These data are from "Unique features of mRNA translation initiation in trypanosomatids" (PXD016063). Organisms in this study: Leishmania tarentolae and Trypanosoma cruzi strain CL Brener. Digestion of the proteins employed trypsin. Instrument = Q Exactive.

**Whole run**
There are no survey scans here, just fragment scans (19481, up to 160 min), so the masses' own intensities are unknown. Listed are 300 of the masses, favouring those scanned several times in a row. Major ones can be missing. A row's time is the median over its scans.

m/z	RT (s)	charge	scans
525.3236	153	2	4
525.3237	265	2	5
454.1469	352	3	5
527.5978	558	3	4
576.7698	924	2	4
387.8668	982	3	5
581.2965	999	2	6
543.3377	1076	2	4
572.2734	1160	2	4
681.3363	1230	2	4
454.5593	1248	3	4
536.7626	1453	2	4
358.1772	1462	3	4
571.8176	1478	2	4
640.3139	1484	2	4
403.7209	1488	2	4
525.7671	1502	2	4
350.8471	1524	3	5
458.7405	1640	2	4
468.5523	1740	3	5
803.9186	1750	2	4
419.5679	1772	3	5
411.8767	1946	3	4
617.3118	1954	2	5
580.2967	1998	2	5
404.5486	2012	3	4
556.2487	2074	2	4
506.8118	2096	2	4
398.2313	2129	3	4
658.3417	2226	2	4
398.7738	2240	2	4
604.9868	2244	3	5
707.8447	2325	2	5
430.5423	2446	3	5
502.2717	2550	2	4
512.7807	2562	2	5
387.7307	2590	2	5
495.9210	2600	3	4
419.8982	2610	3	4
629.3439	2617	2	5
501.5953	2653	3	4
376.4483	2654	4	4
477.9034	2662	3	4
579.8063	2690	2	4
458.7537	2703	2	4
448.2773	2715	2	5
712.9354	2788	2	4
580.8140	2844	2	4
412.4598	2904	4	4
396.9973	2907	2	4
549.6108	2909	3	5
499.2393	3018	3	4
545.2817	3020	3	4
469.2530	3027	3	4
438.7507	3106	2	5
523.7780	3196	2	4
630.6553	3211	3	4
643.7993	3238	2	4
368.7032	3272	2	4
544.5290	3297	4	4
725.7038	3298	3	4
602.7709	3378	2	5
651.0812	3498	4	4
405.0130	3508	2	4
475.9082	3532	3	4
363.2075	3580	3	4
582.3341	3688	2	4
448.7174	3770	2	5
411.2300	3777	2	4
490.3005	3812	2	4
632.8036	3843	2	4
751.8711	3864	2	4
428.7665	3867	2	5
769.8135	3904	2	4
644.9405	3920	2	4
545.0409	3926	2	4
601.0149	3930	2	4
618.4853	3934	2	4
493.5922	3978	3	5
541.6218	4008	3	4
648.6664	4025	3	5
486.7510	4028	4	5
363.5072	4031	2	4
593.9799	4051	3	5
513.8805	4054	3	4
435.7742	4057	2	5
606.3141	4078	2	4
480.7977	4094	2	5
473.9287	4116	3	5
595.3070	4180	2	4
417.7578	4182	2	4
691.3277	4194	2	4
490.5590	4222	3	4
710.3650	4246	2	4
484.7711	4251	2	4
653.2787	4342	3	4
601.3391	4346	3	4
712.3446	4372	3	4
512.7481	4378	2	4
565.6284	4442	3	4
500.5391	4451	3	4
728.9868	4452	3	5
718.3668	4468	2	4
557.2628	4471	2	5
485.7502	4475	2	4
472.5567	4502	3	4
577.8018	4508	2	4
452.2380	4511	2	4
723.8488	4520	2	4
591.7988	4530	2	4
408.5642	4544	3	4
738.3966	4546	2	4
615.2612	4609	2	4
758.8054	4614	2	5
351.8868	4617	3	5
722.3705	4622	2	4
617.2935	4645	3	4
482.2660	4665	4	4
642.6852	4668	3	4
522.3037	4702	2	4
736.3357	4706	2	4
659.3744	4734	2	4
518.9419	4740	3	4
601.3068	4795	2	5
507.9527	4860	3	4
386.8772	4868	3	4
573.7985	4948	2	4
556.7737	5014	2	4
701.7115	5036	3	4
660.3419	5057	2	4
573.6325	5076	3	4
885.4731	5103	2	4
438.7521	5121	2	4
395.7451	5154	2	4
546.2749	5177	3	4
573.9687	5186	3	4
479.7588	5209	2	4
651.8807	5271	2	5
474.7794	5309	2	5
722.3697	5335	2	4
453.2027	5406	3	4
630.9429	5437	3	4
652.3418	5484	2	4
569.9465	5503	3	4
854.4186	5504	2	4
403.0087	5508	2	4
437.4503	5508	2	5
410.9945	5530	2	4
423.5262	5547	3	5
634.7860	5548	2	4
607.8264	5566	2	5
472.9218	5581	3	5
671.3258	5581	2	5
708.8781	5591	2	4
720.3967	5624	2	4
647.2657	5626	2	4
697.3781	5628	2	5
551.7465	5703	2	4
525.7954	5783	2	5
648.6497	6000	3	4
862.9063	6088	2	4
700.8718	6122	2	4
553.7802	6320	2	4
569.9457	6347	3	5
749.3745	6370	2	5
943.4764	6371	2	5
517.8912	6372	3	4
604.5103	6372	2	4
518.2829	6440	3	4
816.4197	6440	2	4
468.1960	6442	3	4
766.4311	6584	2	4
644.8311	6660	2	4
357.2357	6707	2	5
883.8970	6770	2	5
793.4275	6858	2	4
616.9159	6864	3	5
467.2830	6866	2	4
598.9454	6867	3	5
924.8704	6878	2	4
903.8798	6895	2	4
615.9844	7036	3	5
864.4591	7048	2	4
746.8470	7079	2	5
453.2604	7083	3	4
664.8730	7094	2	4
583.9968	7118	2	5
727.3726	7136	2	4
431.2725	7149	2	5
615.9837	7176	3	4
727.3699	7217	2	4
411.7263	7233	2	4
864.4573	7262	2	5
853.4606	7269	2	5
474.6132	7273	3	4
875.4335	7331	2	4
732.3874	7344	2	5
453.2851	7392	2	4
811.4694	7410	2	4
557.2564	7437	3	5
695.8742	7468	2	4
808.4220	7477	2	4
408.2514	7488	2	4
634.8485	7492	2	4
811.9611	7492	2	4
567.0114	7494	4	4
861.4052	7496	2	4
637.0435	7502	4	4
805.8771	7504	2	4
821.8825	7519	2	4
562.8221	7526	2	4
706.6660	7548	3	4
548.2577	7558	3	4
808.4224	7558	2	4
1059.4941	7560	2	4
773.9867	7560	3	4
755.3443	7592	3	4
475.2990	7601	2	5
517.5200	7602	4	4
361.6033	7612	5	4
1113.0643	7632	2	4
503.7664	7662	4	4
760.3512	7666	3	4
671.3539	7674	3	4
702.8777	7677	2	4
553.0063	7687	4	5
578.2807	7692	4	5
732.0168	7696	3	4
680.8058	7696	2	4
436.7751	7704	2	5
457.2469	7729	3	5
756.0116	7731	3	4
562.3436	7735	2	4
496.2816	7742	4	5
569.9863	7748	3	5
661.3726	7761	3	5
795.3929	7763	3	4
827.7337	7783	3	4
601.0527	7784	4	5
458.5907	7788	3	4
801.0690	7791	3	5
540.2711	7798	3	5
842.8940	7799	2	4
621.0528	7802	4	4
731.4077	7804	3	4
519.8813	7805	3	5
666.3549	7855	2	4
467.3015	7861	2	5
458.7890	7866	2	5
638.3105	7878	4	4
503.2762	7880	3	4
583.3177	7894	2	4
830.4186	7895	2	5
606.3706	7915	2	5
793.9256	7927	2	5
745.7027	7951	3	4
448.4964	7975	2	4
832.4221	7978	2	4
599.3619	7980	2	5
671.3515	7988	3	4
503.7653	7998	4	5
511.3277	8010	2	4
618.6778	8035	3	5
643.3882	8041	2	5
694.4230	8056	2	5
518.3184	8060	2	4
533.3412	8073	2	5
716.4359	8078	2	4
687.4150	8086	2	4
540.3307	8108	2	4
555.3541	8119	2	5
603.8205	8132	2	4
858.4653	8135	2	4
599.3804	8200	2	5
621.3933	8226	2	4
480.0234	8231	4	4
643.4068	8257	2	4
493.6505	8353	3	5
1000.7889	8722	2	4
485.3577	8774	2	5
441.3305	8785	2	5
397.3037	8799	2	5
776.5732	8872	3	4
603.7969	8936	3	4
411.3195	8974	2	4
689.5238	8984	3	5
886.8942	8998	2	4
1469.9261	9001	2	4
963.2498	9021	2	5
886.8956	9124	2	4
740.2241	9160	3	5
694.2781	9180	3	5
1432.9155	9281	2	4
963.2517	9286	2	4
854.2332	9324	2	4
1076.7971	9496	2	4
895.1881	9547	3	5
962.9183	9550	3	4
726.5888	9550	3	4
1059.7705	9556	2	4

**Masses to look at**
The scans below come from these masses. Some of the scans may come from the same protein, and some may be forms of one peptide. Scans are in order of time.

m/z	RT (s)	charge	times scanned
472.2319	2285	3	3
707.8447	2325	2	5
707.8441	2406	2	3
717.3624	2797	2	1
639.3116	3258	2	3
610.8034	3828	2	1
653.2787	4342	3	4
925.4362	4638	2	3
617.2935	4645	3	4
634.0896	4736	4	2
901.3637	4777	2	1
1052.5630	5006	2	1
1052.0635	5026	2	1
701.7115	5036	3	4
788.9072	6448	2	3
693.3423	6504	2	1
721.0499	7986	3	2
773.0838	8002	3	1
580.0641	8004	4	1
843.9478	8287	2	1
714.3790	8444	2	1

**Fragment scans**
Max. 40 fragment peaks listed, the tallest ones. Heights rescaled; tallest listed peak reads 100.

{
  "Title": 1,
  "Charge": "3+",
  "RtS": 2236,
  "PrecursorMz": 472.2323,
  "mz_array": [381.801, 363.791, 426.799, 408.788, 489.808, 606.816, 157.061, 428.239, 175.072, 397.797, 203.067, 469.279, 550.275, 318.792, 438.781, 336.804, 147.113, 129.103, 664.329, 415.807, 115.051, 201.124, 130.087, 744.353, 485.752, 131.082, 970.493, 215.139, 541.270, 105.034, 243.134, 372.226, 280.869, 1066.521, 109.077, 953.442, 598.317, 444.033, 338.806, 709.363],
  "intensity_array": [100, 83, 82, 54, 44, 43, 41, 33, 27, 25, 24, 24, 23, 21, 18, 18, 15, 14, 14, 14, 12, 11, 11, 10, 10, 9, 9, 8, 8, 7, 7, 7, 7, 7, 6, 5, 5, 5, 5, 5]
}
Candidates:
  SDLEDTREPPQK - 99%
From: Eukaryotic translation initiation factor 5, putative (Tc00.1047053504119.10, Q4CSE1, Trypanosoma cruzi)
Annotation:
147.113	y1
372.226	y3
469.279	y4
598.317	y5
428.239	y7(2+)
970.493	y8
485.752	y8(2+)
550.275	y9(2+)
606.816	y10(2+)
664.329	y11(2+)
203.067	b2
129.103	y1-18
130.087	y1-17
541.270	y9-18(2+)
175.072	a2

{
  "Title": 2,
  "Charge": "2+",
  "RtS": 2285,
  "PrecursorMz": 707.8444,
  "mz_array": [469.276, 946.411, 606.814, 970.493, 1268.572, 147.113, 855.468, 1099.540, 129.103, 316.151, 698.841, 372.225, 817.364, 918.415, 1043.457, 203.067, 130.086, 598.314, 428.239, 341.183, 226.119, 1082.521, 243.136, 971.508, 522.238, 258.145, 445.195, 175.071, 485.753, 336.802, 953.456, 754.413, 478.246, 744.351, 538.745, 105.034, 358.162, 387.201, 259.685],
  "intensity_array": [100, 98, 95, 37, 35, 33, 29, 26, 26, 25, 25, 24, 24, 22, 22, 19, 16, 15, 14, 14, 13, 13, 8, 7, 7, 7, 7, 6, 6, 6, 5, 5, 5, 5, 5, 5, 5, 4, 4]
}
The same neutral mass as scan 1, in a different charge state. Recurring here: that scan's y1, y3, y4, y5, y7(2+), y8, y8(2+) and y10(2+).
Candidates:
  SDLEDTREPPQK - 99%
From: Eukaryotic translation initiation factor 5, putative (Tc00.1047053504119.10, Q4CSE1, Trypanosoma cruzi)
Annotation:
147.113	y1
372.225	y3
469.276	y4
598.314	y5
754.413	y6
855.468	y7
428.239	y7(2+)
970.493	y8
485.753	y8(2+)
1099.540	y9
606.814	y10(2+)
203.067	b2
316.151	b3
445.195	b4
817.364	b7
946.411	b8
1043.457	b9
522.238	b9(2+)
1268.572	b11
129.103	y1-18
130.086	y1-17
258.145	y2-17
953.456	y8-17
1082.521	y9-17
175.071	a2
918.415	a8
698.841	precursor-18(2+)
226.119	int. PQ
243.136	int. LE
358.162	int. DLE
387.201	int. TRE

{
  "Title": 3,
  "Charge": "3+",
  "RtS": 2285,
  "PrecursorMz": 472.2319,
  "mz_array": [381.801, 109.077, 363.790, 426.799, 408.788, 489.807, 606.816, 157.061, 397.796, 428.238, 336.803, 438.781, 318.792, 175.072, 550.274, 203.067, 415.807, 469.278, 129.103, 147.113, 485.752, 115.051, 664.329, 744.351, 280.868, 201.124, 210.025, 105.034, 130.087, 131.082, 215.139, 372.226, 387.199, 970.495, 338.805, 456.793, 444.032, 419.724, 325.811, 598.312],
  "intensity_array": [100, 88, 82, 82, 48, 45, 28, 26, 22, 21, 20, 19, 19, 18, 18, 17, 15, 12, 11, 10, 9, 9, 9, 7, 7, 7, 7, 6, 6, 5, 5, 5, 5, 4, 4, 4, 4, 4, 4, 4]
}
The same neutral mass as scan 2, in a different charge state and at about the same time. The peaks in common include scan 2's b2, y1, y3, y4, y7(2+), y8, y8(2+) and y10(2+).
Candidates:
  SDLEDTREPPQK - 99%
From: Eukaryotic translation initiation factor 5, putative (Tc00.1047053504119.10, Q4CSE1, Trypanosoma cruzi)
Annotation:
147.113	y1
372.226	y3
469.278	y4
428.238	y7(2+)
970.495	y8
485.752	y8(2+)
550.274	y9(2+)
606.816	y10(2+)
664.329	y11(2+)
203.067	b2
129.103	y1-18
130.087	y1-17
419.724	y7-17(2+)
175.072	a2
387.199	int. TRE

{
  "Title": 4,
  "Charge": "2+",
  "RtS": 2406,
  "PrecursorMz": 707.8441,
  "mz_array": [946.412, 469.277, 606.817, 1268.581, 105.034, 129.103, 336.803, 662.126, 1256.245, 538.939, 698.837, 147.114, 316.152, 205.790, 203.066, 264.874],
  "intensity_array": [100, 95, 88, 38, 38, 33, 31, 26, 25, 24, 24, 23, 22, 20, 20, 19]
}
The same neutral mass as scan 3, at another charge, but 2 min later. Shared peaks include that scan's b2, y1, y4 and y10(2+).
Candidates:
  SDLEDTREPPQK - 90%
From: Eukaryotic translation initiation factor 5, putative (Tc00.1047053504119.10, Q4CSE1, Trypanosoma cruzi)
Annotation:
147.114	y1
469.277	y4
606.817	y10(2+)
203.066	b2
316.152	b3
946.412	b8
1268.581	b11
129.103	y1-18
698.837	precursor-18(2+)

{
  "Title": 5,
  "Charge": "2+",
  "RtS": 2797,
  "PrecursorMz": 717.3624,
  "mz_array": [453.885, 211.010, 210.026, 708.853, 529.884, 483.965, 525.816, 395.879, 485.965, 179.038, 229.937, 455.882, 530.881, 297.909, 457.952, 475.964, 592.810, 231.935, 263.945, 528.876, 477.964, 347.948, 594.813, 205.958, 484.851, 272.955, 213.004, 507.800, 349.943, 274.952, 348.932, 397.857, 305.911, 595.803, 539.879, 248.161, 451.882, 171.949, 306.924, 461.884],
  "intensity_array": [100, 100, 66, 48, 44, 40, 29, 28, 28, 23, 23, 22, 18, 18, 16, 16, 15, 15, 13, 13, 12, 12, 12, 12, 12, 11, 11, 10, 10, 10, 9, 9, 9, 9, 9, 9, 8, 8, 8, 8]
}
Candidates:
  RLQSATIEEC(+57.02)AR - 60%
From: Eukaryotic translation initiation factor 5, putative (Tc00.1047053504119.10, Q4CSE1, Trypanosoma cruzi), if the peptide is right
Annotation:
708.853	precursor-17(2+)

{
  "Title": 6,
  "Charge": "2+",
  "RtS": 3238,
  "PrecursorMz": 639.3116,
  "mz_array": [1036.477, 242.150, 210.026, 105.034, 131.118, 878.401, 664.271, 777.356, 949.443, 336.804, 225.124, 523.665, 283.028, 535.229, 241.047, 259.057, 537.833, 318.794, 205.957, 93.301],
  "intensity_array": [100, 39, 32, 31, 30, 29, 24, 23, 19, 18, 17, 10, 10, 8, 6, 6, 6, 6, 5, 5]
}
Candidates:
  LQSATIEEC(+57.02)AR - 99%
From: Eukaryotic translation initiation factor 5, putative (Tc00.1047053504119.10, Q4CSE1, Trypanosoma cruzi)
Annotation:
535.229	y4
664.271	y5
777.356	y6
878.401	y7
949.443	y8
1036.477	y9
242.150	b2
225.124	b2-17

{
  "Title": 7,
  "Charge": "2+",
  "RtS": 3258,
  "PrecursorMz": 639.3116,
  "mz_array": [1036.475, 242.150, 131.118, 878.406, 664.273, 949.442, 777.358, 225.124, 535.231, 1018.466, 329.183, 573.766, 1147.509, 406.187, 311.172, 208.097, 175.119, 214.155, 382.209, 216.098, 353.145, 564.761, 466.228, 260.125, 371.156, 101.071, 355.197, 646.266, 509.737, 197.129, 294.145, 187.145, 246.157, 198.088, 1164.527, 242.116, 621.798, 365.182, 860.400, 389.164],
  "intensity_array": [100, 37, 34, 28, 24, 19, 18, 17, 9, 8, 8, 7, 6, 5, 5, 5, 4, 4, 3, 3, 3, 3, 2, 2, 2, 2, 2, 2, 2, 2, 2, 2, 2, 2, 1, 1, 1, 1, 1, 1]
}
Same precursor as scan 6 and at about the same time. The peaks in common include that scan's b2, y4, y5, y6, y7, y8 and y9.
Candidates:
  LQSATIEEC(+57.02)AR - 99%
From: Eukaryotic translation initiation factor 5, putative (Tc00.1047053504119.10, Q4CSE1, Trypanosoma cruzi)
Annotation:
175.119	y1
246.157	y2
406.187	y3
535.231	y4
664.273	y5
777.358	y6
878.406	y7
949.442	y8
1036.475	y9
1164.527	y10
242.150	b2
329.183	b3
389.164	y3-17
646.266	y5-18
860.400	y7-18
1018.466	y9-18
509.737	y9-18(2+)
1147.509	y10-17
573.766	y10-18(2+)
225.124	b2-17
311.172	b3-18
382.209	b4-18
214.155	a2
198.088	int. QS-18
216.098	int. QS
242.116	int. SAT-18
260.125	int. SAT
101.071	imm(Q)

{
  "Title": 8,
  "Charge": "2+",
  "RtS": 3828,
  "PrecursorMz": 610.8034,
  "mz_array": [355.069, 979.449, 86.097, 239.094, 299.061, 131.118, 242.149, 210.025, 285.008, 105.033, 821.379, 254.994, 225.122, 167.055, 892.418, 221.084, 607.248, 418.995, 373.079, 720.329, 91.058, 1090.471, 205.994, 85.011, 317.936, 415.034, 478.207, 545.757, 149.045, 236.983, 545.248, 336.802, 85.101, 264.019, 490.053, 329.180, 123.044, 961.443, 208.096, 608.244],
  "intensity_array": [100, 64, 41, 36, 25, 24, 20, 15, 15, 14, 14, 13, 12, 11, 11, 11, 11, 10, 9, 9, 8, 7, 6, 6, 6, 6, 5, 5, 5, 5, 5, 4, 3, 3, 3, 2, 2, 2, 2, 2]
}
Against scan 6, the neutral mass is about 57.02 Da lighter. The peaks in common include that scan's b2. Shifted by that mass: that scan's y4 to 478.207, y5 to 607.248, y6 to 720.329, y7 to 821.379, y8 to 892.418.
Candidates:
  LQSATIEECAR - 99%
From: Eukaryotic translation initiation factor 5, putative (Tc00.1047053504119.10, Q4CSE1, Trypanosoma cruzi)
Annotation:
478.207	y4
607.248	y5
720.329	y6
821.379	y7
892.418	y8
979.449	y9
242.149	b2
329.180	b3
961.443	y9-18
1090.471	y10-17
545.248	y10-18(2+)
225.122	b2-17
86.097	imm(L/I)

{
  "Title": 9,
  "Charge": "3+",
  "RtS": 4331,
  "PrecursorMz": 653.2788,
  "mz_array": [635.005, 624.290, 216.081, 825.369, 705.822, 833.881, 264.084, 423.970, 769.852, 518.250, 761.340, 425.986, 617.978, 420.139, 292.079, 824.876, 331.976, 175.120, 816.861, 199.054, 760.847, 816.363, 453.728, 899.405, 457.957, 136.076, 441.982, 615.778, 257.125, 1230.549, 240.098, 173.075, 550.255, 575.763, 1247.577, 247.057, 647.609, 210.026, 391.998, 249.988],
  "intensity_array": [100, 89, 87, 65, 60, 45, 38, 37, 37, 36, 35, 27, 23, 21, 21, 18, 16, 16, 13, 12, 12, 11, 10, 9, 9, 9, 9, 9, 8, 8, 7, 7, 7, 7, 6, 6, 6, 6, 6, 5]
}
Candidates:
  C(+57.02)MQQYPDESEEVMRR - 99%
From: Eukaryotic translation initiation factor 5, putative (Tc00.1047053504119.10, Q4CSE1, Trypanosoma cruzi)
Annotation:
175.120	y1
453.728	y7(2+)
518.250	y8(2+)
575.763	y9(2+)
1247.577	y10
624.290	y10(2+)
705.822	y11(2+)
769.852	y12(2+)
833.881	y13(2+)
899.405	y14(2+)
292.079	b2
420.139	b3
1230.549	y10-17
615.778	y10-17(2+)
760.847	y12-18(2+)
761.340	y12-17(2+)
824.876	y13-18(2+)
825.369	y13-17(2+)
264.084	a2
647.609	precursor-17(3+)
257.125	int. QQ
136.076	imm(Y)

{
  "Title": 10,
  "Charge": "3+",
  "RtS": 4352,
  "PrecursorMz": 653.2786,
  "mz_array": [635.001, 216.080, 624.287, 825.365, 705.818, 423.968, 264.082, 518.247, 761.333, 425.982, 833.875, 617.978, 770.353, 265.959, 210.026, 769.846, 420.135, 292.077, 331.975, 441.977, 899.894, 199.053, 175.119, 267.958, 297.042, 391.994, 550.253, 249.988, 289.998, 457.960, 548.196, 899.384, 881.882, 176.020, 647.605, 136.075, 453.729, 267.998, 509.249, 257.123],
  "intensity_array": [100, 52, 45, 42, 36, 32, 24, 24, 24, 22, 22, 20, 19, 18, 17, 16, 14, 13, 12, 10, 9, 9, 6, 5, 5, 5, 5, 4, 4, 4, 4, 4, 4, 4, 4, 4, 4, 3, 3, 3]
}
The same precursor as scan 9 and at about the same time. The peaks in common include that scan's b3, y1, y7(2+), y8(2+), y10(2+), y11(2+), y12(2+) and y13(2+).
Candidates:
  C(+57.02)MQQYPDESEEVMRR - 99%
From: Eukaryotic translation initiation factor 5, putative (Tc00.1047053504119.10, Q4CSE1, Trypanosoma cruzi)
Annotation:
175.119	y1
453.729	y7(2+)
518.247	y8(2+)
624.287	y10(2+)
705.818	y11(2+)
769.846	y12(2+)
833.875	y13(2+)
292.077	b2
420.135	b3
548.196	b4
761.333	y12-17(2+)
825.365	y13-17(2+)
264.082	a2
647.605	precursor-17(3+)
257.123	int. QQ
136.075	imm(Y)
770.353	y12(2+) isotope

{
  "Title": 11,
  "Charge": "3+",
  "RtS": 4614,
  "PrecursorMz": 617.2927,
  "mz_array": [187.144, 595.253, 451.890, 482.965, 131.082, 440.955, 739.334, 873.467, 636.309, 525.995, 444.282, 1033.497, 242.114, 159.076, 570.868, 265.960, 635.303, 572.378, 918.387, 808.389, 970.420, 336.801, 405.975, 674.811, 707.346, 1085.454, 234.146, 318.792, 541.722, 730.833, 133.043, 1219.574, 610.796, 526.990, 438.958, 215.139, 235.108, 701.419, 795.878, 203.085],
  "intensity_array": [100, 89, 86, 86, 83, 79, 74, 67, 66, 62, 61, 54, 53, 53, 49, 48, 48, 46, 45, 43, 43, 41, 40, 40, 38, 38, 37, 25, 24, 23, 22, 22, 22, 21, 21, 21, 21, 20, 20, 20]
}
Candidates:
  SATIEEWC(+57.02)GDEKPISK - 99%
From: Eukaryotic translation initiation factor 5, putative (Tc00.1047053504119.10, Q4CSE1, Trypanosoma cruzi)
Annotation:
234.146	y2
444.282	y4
572.378	y5
701.419	y6
873.467	y8
1033.497	y9
1219.574	y10
674.811	y11(2+)
739.334	y12(2+)
795.878	y13(2+)
159.076	b2
242.114	b3-18
131.082	a2
133.043	imm(C(cam))

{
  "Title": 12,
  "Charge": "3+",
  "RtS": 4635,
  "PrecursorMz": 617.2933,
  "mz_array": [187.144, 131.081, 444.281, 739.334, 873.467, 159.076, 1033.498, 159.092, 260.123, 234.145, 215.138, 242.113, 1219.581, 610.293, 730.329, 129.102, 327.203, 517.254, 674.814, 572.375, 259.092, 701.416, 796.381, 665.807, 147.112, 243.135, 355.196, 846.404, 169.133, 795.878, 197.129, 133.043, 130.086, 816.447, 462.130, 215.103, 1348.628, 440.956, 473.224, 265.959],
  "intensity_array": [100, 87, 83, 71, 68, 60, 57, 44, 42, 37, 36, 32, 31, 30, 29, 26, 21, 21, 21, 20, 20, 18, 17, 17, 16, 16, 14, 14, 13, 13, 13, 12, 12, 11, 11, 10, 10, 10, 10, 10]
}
Same precursor as scan 11 and at about the same time. Shared peaks include that scan's y5, y6, y8, y9, y10, y11(2+), y12(2+) and y13(2+).
Candidates:
  SATIEEWC(+57.02)GDEKPISK - 99%
From: Eukaryotic translation initiation factor 5, putative (Tc00.1047053504119.10, Q4CSE1, Trypanosoma cruzi)
Annotation:
147.112	y1
234.145	y2
444.281	y4
572.375	y5
701.416	y6
816.447	y7
873.467	y8
1033.498	y9
517.254	y9(2+)
1219.581	y10
610.293	y10(2+)
1348.628	y11
674.814	y11(2+)
739.334	y12(2+)
795.878	y13(2+)
846.404	y14(2+)
159.076	b2
260.123	b3
129.102	y1-18
130.086	y1-17
665.807	y11-18(2+)
730.329	y12-18(2+)
242.113	b3-18
355.196	b4-18
131.081	a2
187.144	int. TI-28
197.129	int. TI-18
215.138	int. TI
243.135	int. IE
259.092	int. EE
462.130	int. C(+57.02)GDE
473.224	int. TIEE
133.043	imm(C(cam))
159.092	imm(W)
796.381	y13(2+) isotope

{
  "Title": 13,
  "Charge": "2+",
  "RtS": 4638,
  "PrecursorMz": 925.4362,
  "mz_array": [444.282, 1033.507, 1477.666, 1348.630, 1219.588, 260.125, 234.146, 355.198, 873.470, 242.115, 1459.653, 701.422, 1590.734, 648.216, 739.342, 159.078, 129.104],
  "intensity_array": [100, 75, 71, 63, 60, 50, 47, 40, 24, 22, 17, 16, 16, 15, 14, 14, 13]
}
The same neutral mass as scan 12, at another charge and at about the same time. Shared peaks include scan 12's y2, y4, y6, y8, y9, y10, y11 and y12(2+).
Candidates:
  SATIEEWC(+57.02)GDEKPISK - 99%
From: Eukaryotic translation initiation factor 5, putative (Tc00.1047053504119.10, Q4CSE1, Trypanosoma cruzi)
Annotation:
234.146	y2
444.282	y4
701.422	y6
873.470	y8
1033.507	y9
1219.588	y10
1348.630	y11
1477.666	y12
739.342	y12(2+)
1590.734	y13
159.078	b2
260.125	b3
129.104	y1-18
1459.653	y12-18
242.115	b3-18
355.198	b4-18

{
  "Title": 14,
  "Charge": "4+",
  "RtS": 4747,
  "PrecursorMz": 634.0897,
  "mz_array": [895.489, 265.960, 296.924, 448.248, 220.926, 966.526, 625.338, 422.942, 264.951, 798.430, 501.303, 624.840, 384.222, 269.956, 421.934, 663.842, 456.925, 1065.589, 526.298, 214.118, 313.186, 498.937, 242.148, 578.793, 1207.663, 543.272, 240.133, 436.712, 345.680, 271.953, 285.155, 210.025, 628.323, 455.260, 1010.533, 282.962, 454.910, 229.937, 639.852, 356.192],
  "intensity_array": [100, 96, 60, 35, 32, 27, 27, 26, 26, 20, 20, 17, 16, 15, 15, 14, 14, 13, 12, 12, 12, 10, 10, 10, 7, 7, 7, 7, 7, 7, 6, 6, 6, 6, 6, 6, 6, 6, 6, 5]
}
Candidates:
  SSQKNQQAAAAAVAAAVAPPAEPEKK - 90%
From: Eukaryotic translation initiation factor 5, putative (Tc00.1047053504119.10, Q4CSE1, Trypanosoma cruzi)
Annotation:
501.303	y4
798.430	y7
895.489	y8
448.248	y8(2+)
966.526	y9
1065.589	y10
1207.663	y12
639.852	y13(2+)
436.712	b8(2+)
543.272	b11(2+)
578.793	b12(2+)
628.323	b13(2+)
663.842	b14(2+)
242.148	y4-18(2+)
214.118	int. AAA
285.155	int. AAAA
313.186	int. AAAV

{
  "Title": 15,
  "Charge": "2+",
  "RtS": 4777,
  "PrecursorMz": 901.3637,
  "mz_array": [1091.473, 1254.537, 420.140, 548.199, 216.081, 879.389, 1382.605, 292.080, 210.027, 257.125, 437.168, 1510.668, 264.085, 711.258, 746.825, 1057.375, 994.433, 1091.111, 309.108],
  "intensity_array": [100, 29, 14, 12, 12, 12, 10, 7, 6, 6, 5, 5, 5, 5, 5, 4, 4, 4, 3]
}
Compared with scan 10, this peptide measures about 156.10 Da lighter. Shared peaks include scan 10's b2, b3 and b4.
Candidates:
  C(+57.02)MQQYPDESEEVMR - 90%
From: Eukaryotic translation initiation factor 5, putative (Tc00.1047053504119.10, Q4CSE1, Trypanosoma cruzi)
Annotation:
879.389	y7
994.433	y8
1091.473	y9
1254.537	y10
1382.605	y11
1510.668	y12
292.080	b2
420.140	b3
548.199	b4
711.258	b5
746.825	y12-18(2+)
264.085	a2
257.125	int. QQ

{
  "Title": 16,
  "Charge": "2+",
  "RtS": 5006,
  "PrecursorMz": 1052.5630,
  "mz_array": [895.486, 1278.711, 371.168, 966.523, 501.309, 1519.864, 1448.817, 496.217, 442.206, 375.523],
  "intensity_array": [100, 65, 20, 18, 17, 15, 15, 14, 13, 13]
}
Candidates:
  NQQAAAAAVAAAVAPPAEPEKK at M+1 - 90%
From: Eukaryotic translation initiation factor 5, putative (Tc00.1047053504119.10, Q4CSE1, Trypanosoma cruzi)
Annotation:
501.309	y4
895.486	y8
966.523	y9
1278.711	y13
1448.817	y15
1519.864	y16
371.168	b3
442.206	b4
496.217	b5-17

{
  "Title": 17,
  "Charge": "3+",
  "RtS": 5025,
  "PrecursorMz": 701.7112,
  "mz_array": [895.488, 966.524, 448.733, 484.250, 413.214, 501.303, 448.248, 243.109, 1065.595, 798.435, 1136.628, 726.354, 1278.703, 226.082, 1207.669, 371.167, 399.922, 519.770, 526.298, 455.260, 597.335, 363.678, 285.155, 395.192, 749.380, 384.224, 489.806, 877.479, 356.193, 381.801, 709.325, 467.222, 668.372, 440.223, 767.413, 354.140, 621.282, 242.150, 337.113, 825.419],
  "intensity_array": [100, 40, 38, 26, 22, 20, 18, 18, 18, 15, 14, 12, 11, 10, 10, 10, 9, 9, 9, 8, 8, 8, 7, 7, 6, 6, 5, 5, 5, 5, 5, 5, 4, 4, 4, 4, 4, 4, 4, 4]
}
Compared with scan 14, this peptide measures about 430.22 Da lighter. Shared peaks include that scan's y4, y7, y8, y8(2+), y9, y10 and y12.
Candidates:
  NQQAAAAAVAAAVAPPAEPEKK - 99%
From: Eukaryotic translation initiation factor 5, putative (Tc00.1047053504119.10, Q4CSE1, Trypanosoma cruzi)
Annotation:
501.303	y4
798.435	y7
895.488	y8
448.248	y8(2+)
966.524	y9
1065.595	y10
1136.628	y11
1207.669	y12
1278.703	y13
243.109	b2
371.167	b3
726.354	b8
825.419	b9
242.150	y4-18(2+)
877.479	y8-18
226.082	b2-17
354.140	b3-17
709.325	b8-17
285.155	int. AAAA
395.192	int. PPAE

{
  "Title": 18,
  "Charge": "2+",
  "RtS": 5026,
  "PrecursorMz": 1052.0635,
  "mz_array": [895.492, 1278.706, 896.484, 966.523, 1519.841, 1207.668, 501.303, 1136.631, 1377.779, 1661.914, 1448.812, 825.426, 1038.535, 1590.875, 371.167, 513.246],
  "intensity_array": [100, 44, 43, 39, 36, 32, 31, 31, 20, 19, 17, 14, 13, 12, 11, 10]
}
The same neutral mass as scan 17, in a different charge state and at about the same time. Shared peaks include scan 17's b3, b9, y4, y8, y9, y11, y12 and y13.
Candidates:
  NQQAAAAAVAAAVAPPAEPEKK - 99%
From: Eukaryotic translation initiation factor 5, putative (Tc00.1047053504119.10, Q4CSE1, Trypanosoma cruzi)
Annotation:
501.303	y4
895.492	y8
966.523	y9
1136.631	y11
1207.668	y12
1278.706	y13
1377.779	y14
1448.812	y15
1519.841	y16
1590.875	y17
1661.914	y18
371.167	b3
513.246	b5
825.426	b9
1038.535	b12

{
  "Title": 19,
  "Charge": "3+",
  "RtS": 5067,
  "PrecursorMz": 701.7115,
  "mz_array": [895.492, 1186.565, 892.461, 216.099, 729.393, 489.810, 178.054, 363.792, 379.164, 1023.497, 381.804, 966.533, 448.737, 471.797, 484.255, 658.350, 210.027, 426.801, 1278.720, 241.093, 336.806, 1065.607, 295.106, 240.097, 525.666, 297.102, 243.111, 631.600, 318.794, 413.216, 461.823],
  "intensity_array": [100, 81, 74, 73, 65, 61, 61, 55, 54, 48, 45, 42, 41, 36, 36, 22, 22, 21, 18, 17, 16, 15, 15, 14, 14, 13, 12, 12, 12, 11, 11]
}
Same neutral mass as scan 18, at another charge. Recurring here: that scan's y8, y9 and y13.
Candidates:
  NQQAAAAAVAAAVAPPAEPEKK - 60%
From: Eukaryotic translation initiation factor 5, putative (Tc00.1047053504119.10, Q4CSE1, Trypanosoma cruzi), if the peptide is right
Annotation:
895.492	y8
966.533	y9
1065.607	y10
1278.720	y13
243.111	b2
Probably co-isolated: SQYMYASPDLAR (2+, m/z 701.32): b2 216.099, b3 379.164, y7 729.393, y8 892.461, y9 1023.497, y10 1186.565

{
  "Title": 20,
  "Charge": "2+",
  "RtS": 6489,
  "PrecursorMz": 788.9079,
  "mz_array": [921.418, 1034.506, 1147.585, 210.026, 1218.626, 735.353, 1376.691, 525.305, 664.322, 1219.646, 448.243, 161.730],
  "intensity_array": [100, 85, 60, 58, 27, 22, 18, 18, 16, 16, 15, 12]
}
Candidates:
  VTGTALLDAATDEATK - 99%
From: Eukaryotic translation initiation factor 5, putative (Tc00.1047053504119.10, Q4CSE1, Trypanosoma cruzi)
Annotation:
448.243	y4
664.322	y6
735.353	y7
921.418	y9
1034.506	y10
1147.585	y11
1218.626	y12
1376.691	y14
525.305	b6-18

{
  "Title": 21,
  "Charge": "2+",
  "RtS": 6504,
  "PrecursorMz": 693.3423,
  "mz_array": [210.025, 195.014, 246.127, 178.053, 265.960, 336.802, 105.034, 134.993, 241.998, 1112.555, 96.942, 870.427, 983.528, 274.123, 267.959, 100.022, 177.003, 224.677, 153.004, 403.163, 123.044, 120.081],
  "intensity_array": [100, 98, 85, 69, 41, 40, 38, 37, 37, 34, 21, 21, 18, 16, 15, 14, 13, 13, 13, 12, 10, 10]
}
Candidates:
  C(+57.02)IELMTTYNLK - 90%
From: Eukaryotic translation initiation factor 5, putative (Tc00.1047053504119.10, Q4CSE1, Trypanosoma cruzi)
Annotation:
870.427	y7
983.528	y8
1112.555	y9
274.123	b2
403.163	b3
246.127	a2

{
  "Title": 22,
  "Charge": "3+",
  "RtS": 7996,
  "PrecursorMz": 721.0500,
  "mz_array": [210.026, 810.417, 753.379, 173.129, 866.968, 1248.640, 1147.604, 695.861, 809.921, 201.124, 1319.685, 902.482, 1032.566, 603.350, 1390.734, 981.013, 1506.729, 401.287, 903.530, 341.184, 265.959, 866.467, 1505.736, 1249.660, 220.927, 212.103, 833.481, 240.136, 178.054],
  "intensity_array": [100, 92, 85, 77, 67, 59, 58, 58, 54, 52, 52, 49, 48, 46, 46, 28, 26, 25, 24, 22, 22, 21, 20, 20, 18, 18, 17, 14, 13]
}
Relative to scan 20, this peptide measures about 584.33 Da heavier. Shifted by that mass: scan 20's y4 to 1032.566 (y9 here), y6 to 1248.640 (y11 here), y7 to 1319.685 (y12 here), y9 to 1505.736 (y14 here).
Candidates:
  VTGTALLDAATDEATKSDLLR - 99%
From: Eukaryotic translation initiation factor 5, putative (Tc00.1047053504119.10, Q4CSE1, Trypanosoma cruzi)
Annotation:
401.287	y3
603.350	y5
903.530	y8
1032.566	y9
1147.604	y10
1248.640	y11
1319.685	y12
1390.734	y13
695.861	y13(2+)
1505.736	y14
753.379	y14(2+)
809.921	y15(2+)
866.467	y16(2+)
981.013	y19(2+)
201.124	b2
240.136	b3-18
341.184	b4-18
173.129	a2
810.417	y15(2+) isotope
1506.729	y14 isotope

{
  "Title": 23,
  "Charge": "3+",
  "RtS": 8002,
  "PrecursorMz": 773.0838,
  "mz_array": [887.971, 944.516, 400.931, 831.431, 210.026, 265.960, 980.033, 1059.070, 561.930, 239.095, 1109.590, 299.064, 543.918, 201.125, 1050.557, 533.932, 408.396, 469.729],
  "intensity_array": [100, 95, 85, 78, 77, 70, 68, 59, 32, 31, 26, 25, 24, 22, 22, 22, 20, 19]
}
Compared with scan 22, this peptide measures about 156.10 Da heavier. Recurring here: that scan's b2. Shifted by that mass, divided by the ion's charge: that scan's y14(2+) to 831.431 (y15(2+) here), y15(2+) to 887.971 (y16(2+) here), y16(2+) to 944.516 (y17(2+) here), y19(2+) to 1059.070 (y20(2+) here).
Candidates:
  VTGTALLDAATDEATKSDLLRR - 90%
From: Eukaryotic translation initiation factor 5, putative (Tc00.1047053504119.10, Q4CSE1, Trypanosoma cruzi)
Annotation:
831.431	y15(2+)
887.971	y16(2+)
944.516	y17(2+)
980.033	y18(2+)
1059.070	y20(2+)
1109.590	y21(2+)
201.125	b2
1050.557	y20-17(2+)

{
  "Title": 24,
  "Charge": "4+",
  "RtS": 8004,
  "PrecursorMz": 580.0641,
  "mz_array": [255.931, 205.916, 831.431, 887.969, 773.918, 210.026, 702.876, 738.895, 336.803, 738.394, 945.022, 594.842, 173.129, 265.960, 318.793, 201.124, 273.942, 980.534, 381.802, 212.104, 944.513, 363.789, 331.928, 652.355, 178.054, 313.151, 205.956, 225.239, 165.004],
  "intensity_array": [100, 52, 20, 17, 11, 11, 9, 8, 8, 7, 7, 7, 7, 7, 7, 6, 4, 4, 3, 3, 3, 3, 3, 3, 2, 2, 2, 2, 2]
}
The same neutral mass as scan 23, at another charge and at about the same time. The peaks in common include that scan's b2, y15(2+), y16(2+) and y17(2+).
Candidates:
  VTGTALLDAATDEATKSDLLRR - 90%
From: Eukaryotic translation initiation factor 5, putative (Tc00.1047053504119.10, Q4CSE1, Trypanosoma cruzi)
Annotation:
594.842	y10(2+)
652.355	y11(2+)
702.876	y12(2+)
738.394	y13(2+)
773.918	y14(2+)
831.431	y15(2+)
887.969	y16(2+)
944.513	y17(2+)
201.124	b2
173.129	a2
738.895	y13(2+) isotope
945.022	y17(2+) isotope

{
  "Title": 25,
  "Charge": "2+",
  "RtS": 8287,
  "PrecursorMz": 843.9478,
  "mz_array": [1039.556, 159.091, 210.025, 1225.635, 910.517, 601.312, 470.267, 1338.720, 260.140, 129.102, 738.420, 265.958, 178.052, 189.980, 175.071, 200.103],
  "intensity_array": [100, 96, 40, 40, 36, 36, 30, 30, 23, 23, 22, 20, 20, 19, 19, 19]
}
Candidates:
  MKQAAAPLVEWLVGSS - 90%
From: Eukaryotic translation initiation factor 5, putative (Tc00.1047053504119.10, Q4CSE1, Trypanosoma cruzi)
Annotation:
260.140	b2
601.312	b6
910.517	b9
1039.556	b10
1225.635	b11
1338.720	b12
175.071	y2-18
200.103	int. QA
738.420	int. PLVEWL
159.091	imm(W)

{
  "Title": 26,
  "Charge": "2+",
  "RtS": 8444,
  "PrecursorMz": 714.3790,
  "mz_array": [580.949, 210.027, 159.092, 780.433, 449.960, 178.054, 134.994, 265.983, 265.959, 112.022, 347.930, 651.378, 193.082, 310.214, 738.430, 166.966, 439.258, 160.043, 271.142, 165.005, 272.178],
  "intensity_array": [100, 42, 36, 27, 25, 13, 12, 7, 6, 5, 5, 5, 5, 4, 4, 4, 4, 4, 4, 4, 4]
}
Candidates:
  QAAAPLVEWLVGSS - 90%
From: Eukaryotic translation initiation factor 5, putative (Tc00.1047053504119.10, Q4CSE1, Trypanosoma cruzi)
Annotation:
193.082	y2
271.142	b3
651.378	b7
780.433	b8
310.214	int. PLV
439.258	int. PLVE
159.092	imm(W)

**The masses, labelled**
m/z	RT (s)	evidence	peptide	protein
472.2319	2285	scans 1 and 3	SDLEDTREPPQK	Eukaryotic translation initiation factor 5, putative (Q4CSE1)
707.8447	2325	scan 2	SDLEDTREPPQK	Eukaryotic translation initiation factor 5, putative (Q4CSE1)
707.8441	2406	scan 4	SDLEDTREPPQK	Eukaryotic translation initiation factor 5, putative (Q4CSE1)
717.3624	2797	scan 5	RLQSATIEEC(+57.02)AR (uncertain)	Eukaryotic translation initiation factor 5, putative (Q4CSE1), if the peptide is right
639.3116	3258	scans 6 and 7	LQSATIEEC(+57.02)AR	Eukaryotic translation initiation factor 5, putative (Q4CSE1)
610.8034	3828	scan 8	LQSATIEECAR	Eukaryotic translation initiation factor 5, putative (Q4CSE1)
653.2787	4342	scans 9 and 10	C(+57.02)MQQYPDESEEVMRR	Eukaryotic translation initiation factor 5, putative (Q4CSE1)
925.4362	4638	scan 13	SATIEEWC(+57.02)GDEKPISK	Eukaryotic translation initiation factor 5, putative (Q4CSE1)
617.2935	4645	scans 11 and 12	SATIEEWC(+57.02)GDEKPISK	Eukaryotic translation initiation factor 5, putative (Q4CSE1)
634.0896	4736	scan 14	SSQKNQQAAAAAVAAAVAPPAEPEKK	Eukaryotic translation initiation factor 5, putative (Q4CSE1)
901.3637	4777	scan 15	C(+57.02)MQQYPDESEEVMR	Eukaryotic translation initiation factor 5, putative (Q4CSE1)
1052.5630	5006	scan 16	NQQAAAAAVAAAVAPPAEPEKK at M+1	Eukaryotic translation initiation factor 5, putative (Q4CSE1)
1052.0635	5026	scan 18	NQQAAAAAVAAAVAPPAEPEKK	Eukaryotic translation initiation factor 5, putative (Q4CSE1)
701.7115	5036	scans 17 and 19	NQQAAAAAVAAAVAPPAEPEKK	Eukaryotic translation initiation factor 5, putative (Q4CSE1)
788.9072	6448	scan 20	VTGTALLDAATDEATK	Eukaryotic translation initiation factor 5, putative (Q4CSE1)
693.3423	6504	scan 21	C(+57.02)IELMTTYNLK	Eukaryotic translation initiation factor 5, putative (Q4CSE1)
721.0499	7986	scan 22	VTGTALLDAATDEATKSDLLR	Eukaryotic translation initiation factor 5, putative (Q4CSE1)
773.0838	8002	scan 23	VTGTALLDAATDEATKSDLLRR	Eukaryotic translation initiation factor 5, putative (Q4CSE1)
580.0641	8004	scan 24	VTGTALLDAATDEATKSDLLRR	Eukaryotic translation initiation factor 5, putative (Q4CSE1)
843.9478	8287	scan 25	MKQAAAPLVEWLVGSS	Eukaryotic translation initiation factor 5, putative (Q4CSE1)
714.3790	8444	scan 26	QAAAPLVEWLVGSS	Eukaryotic translation initiation factor 5, putative (Q4CSE1)

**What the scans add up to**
- Scans 1, 2, 3, 4, 6, 7, 8, 9, 10, 11, 12, 13, 14, 15, 16, 17, 18, 20, 21, 22, 23, 24, 25 and 26: 13 peptides of Eukaryotic translation initiation factor 5, putative (Tc00.1047053504119.10, Q4CSE1, Trypanosoma cruzi). These scans cover residues 172-197, 202-213, 218-243, 279-300, 304-314, 340-355 and 364-379 of its 379 residues. Scans 5 and 19 may belong here too.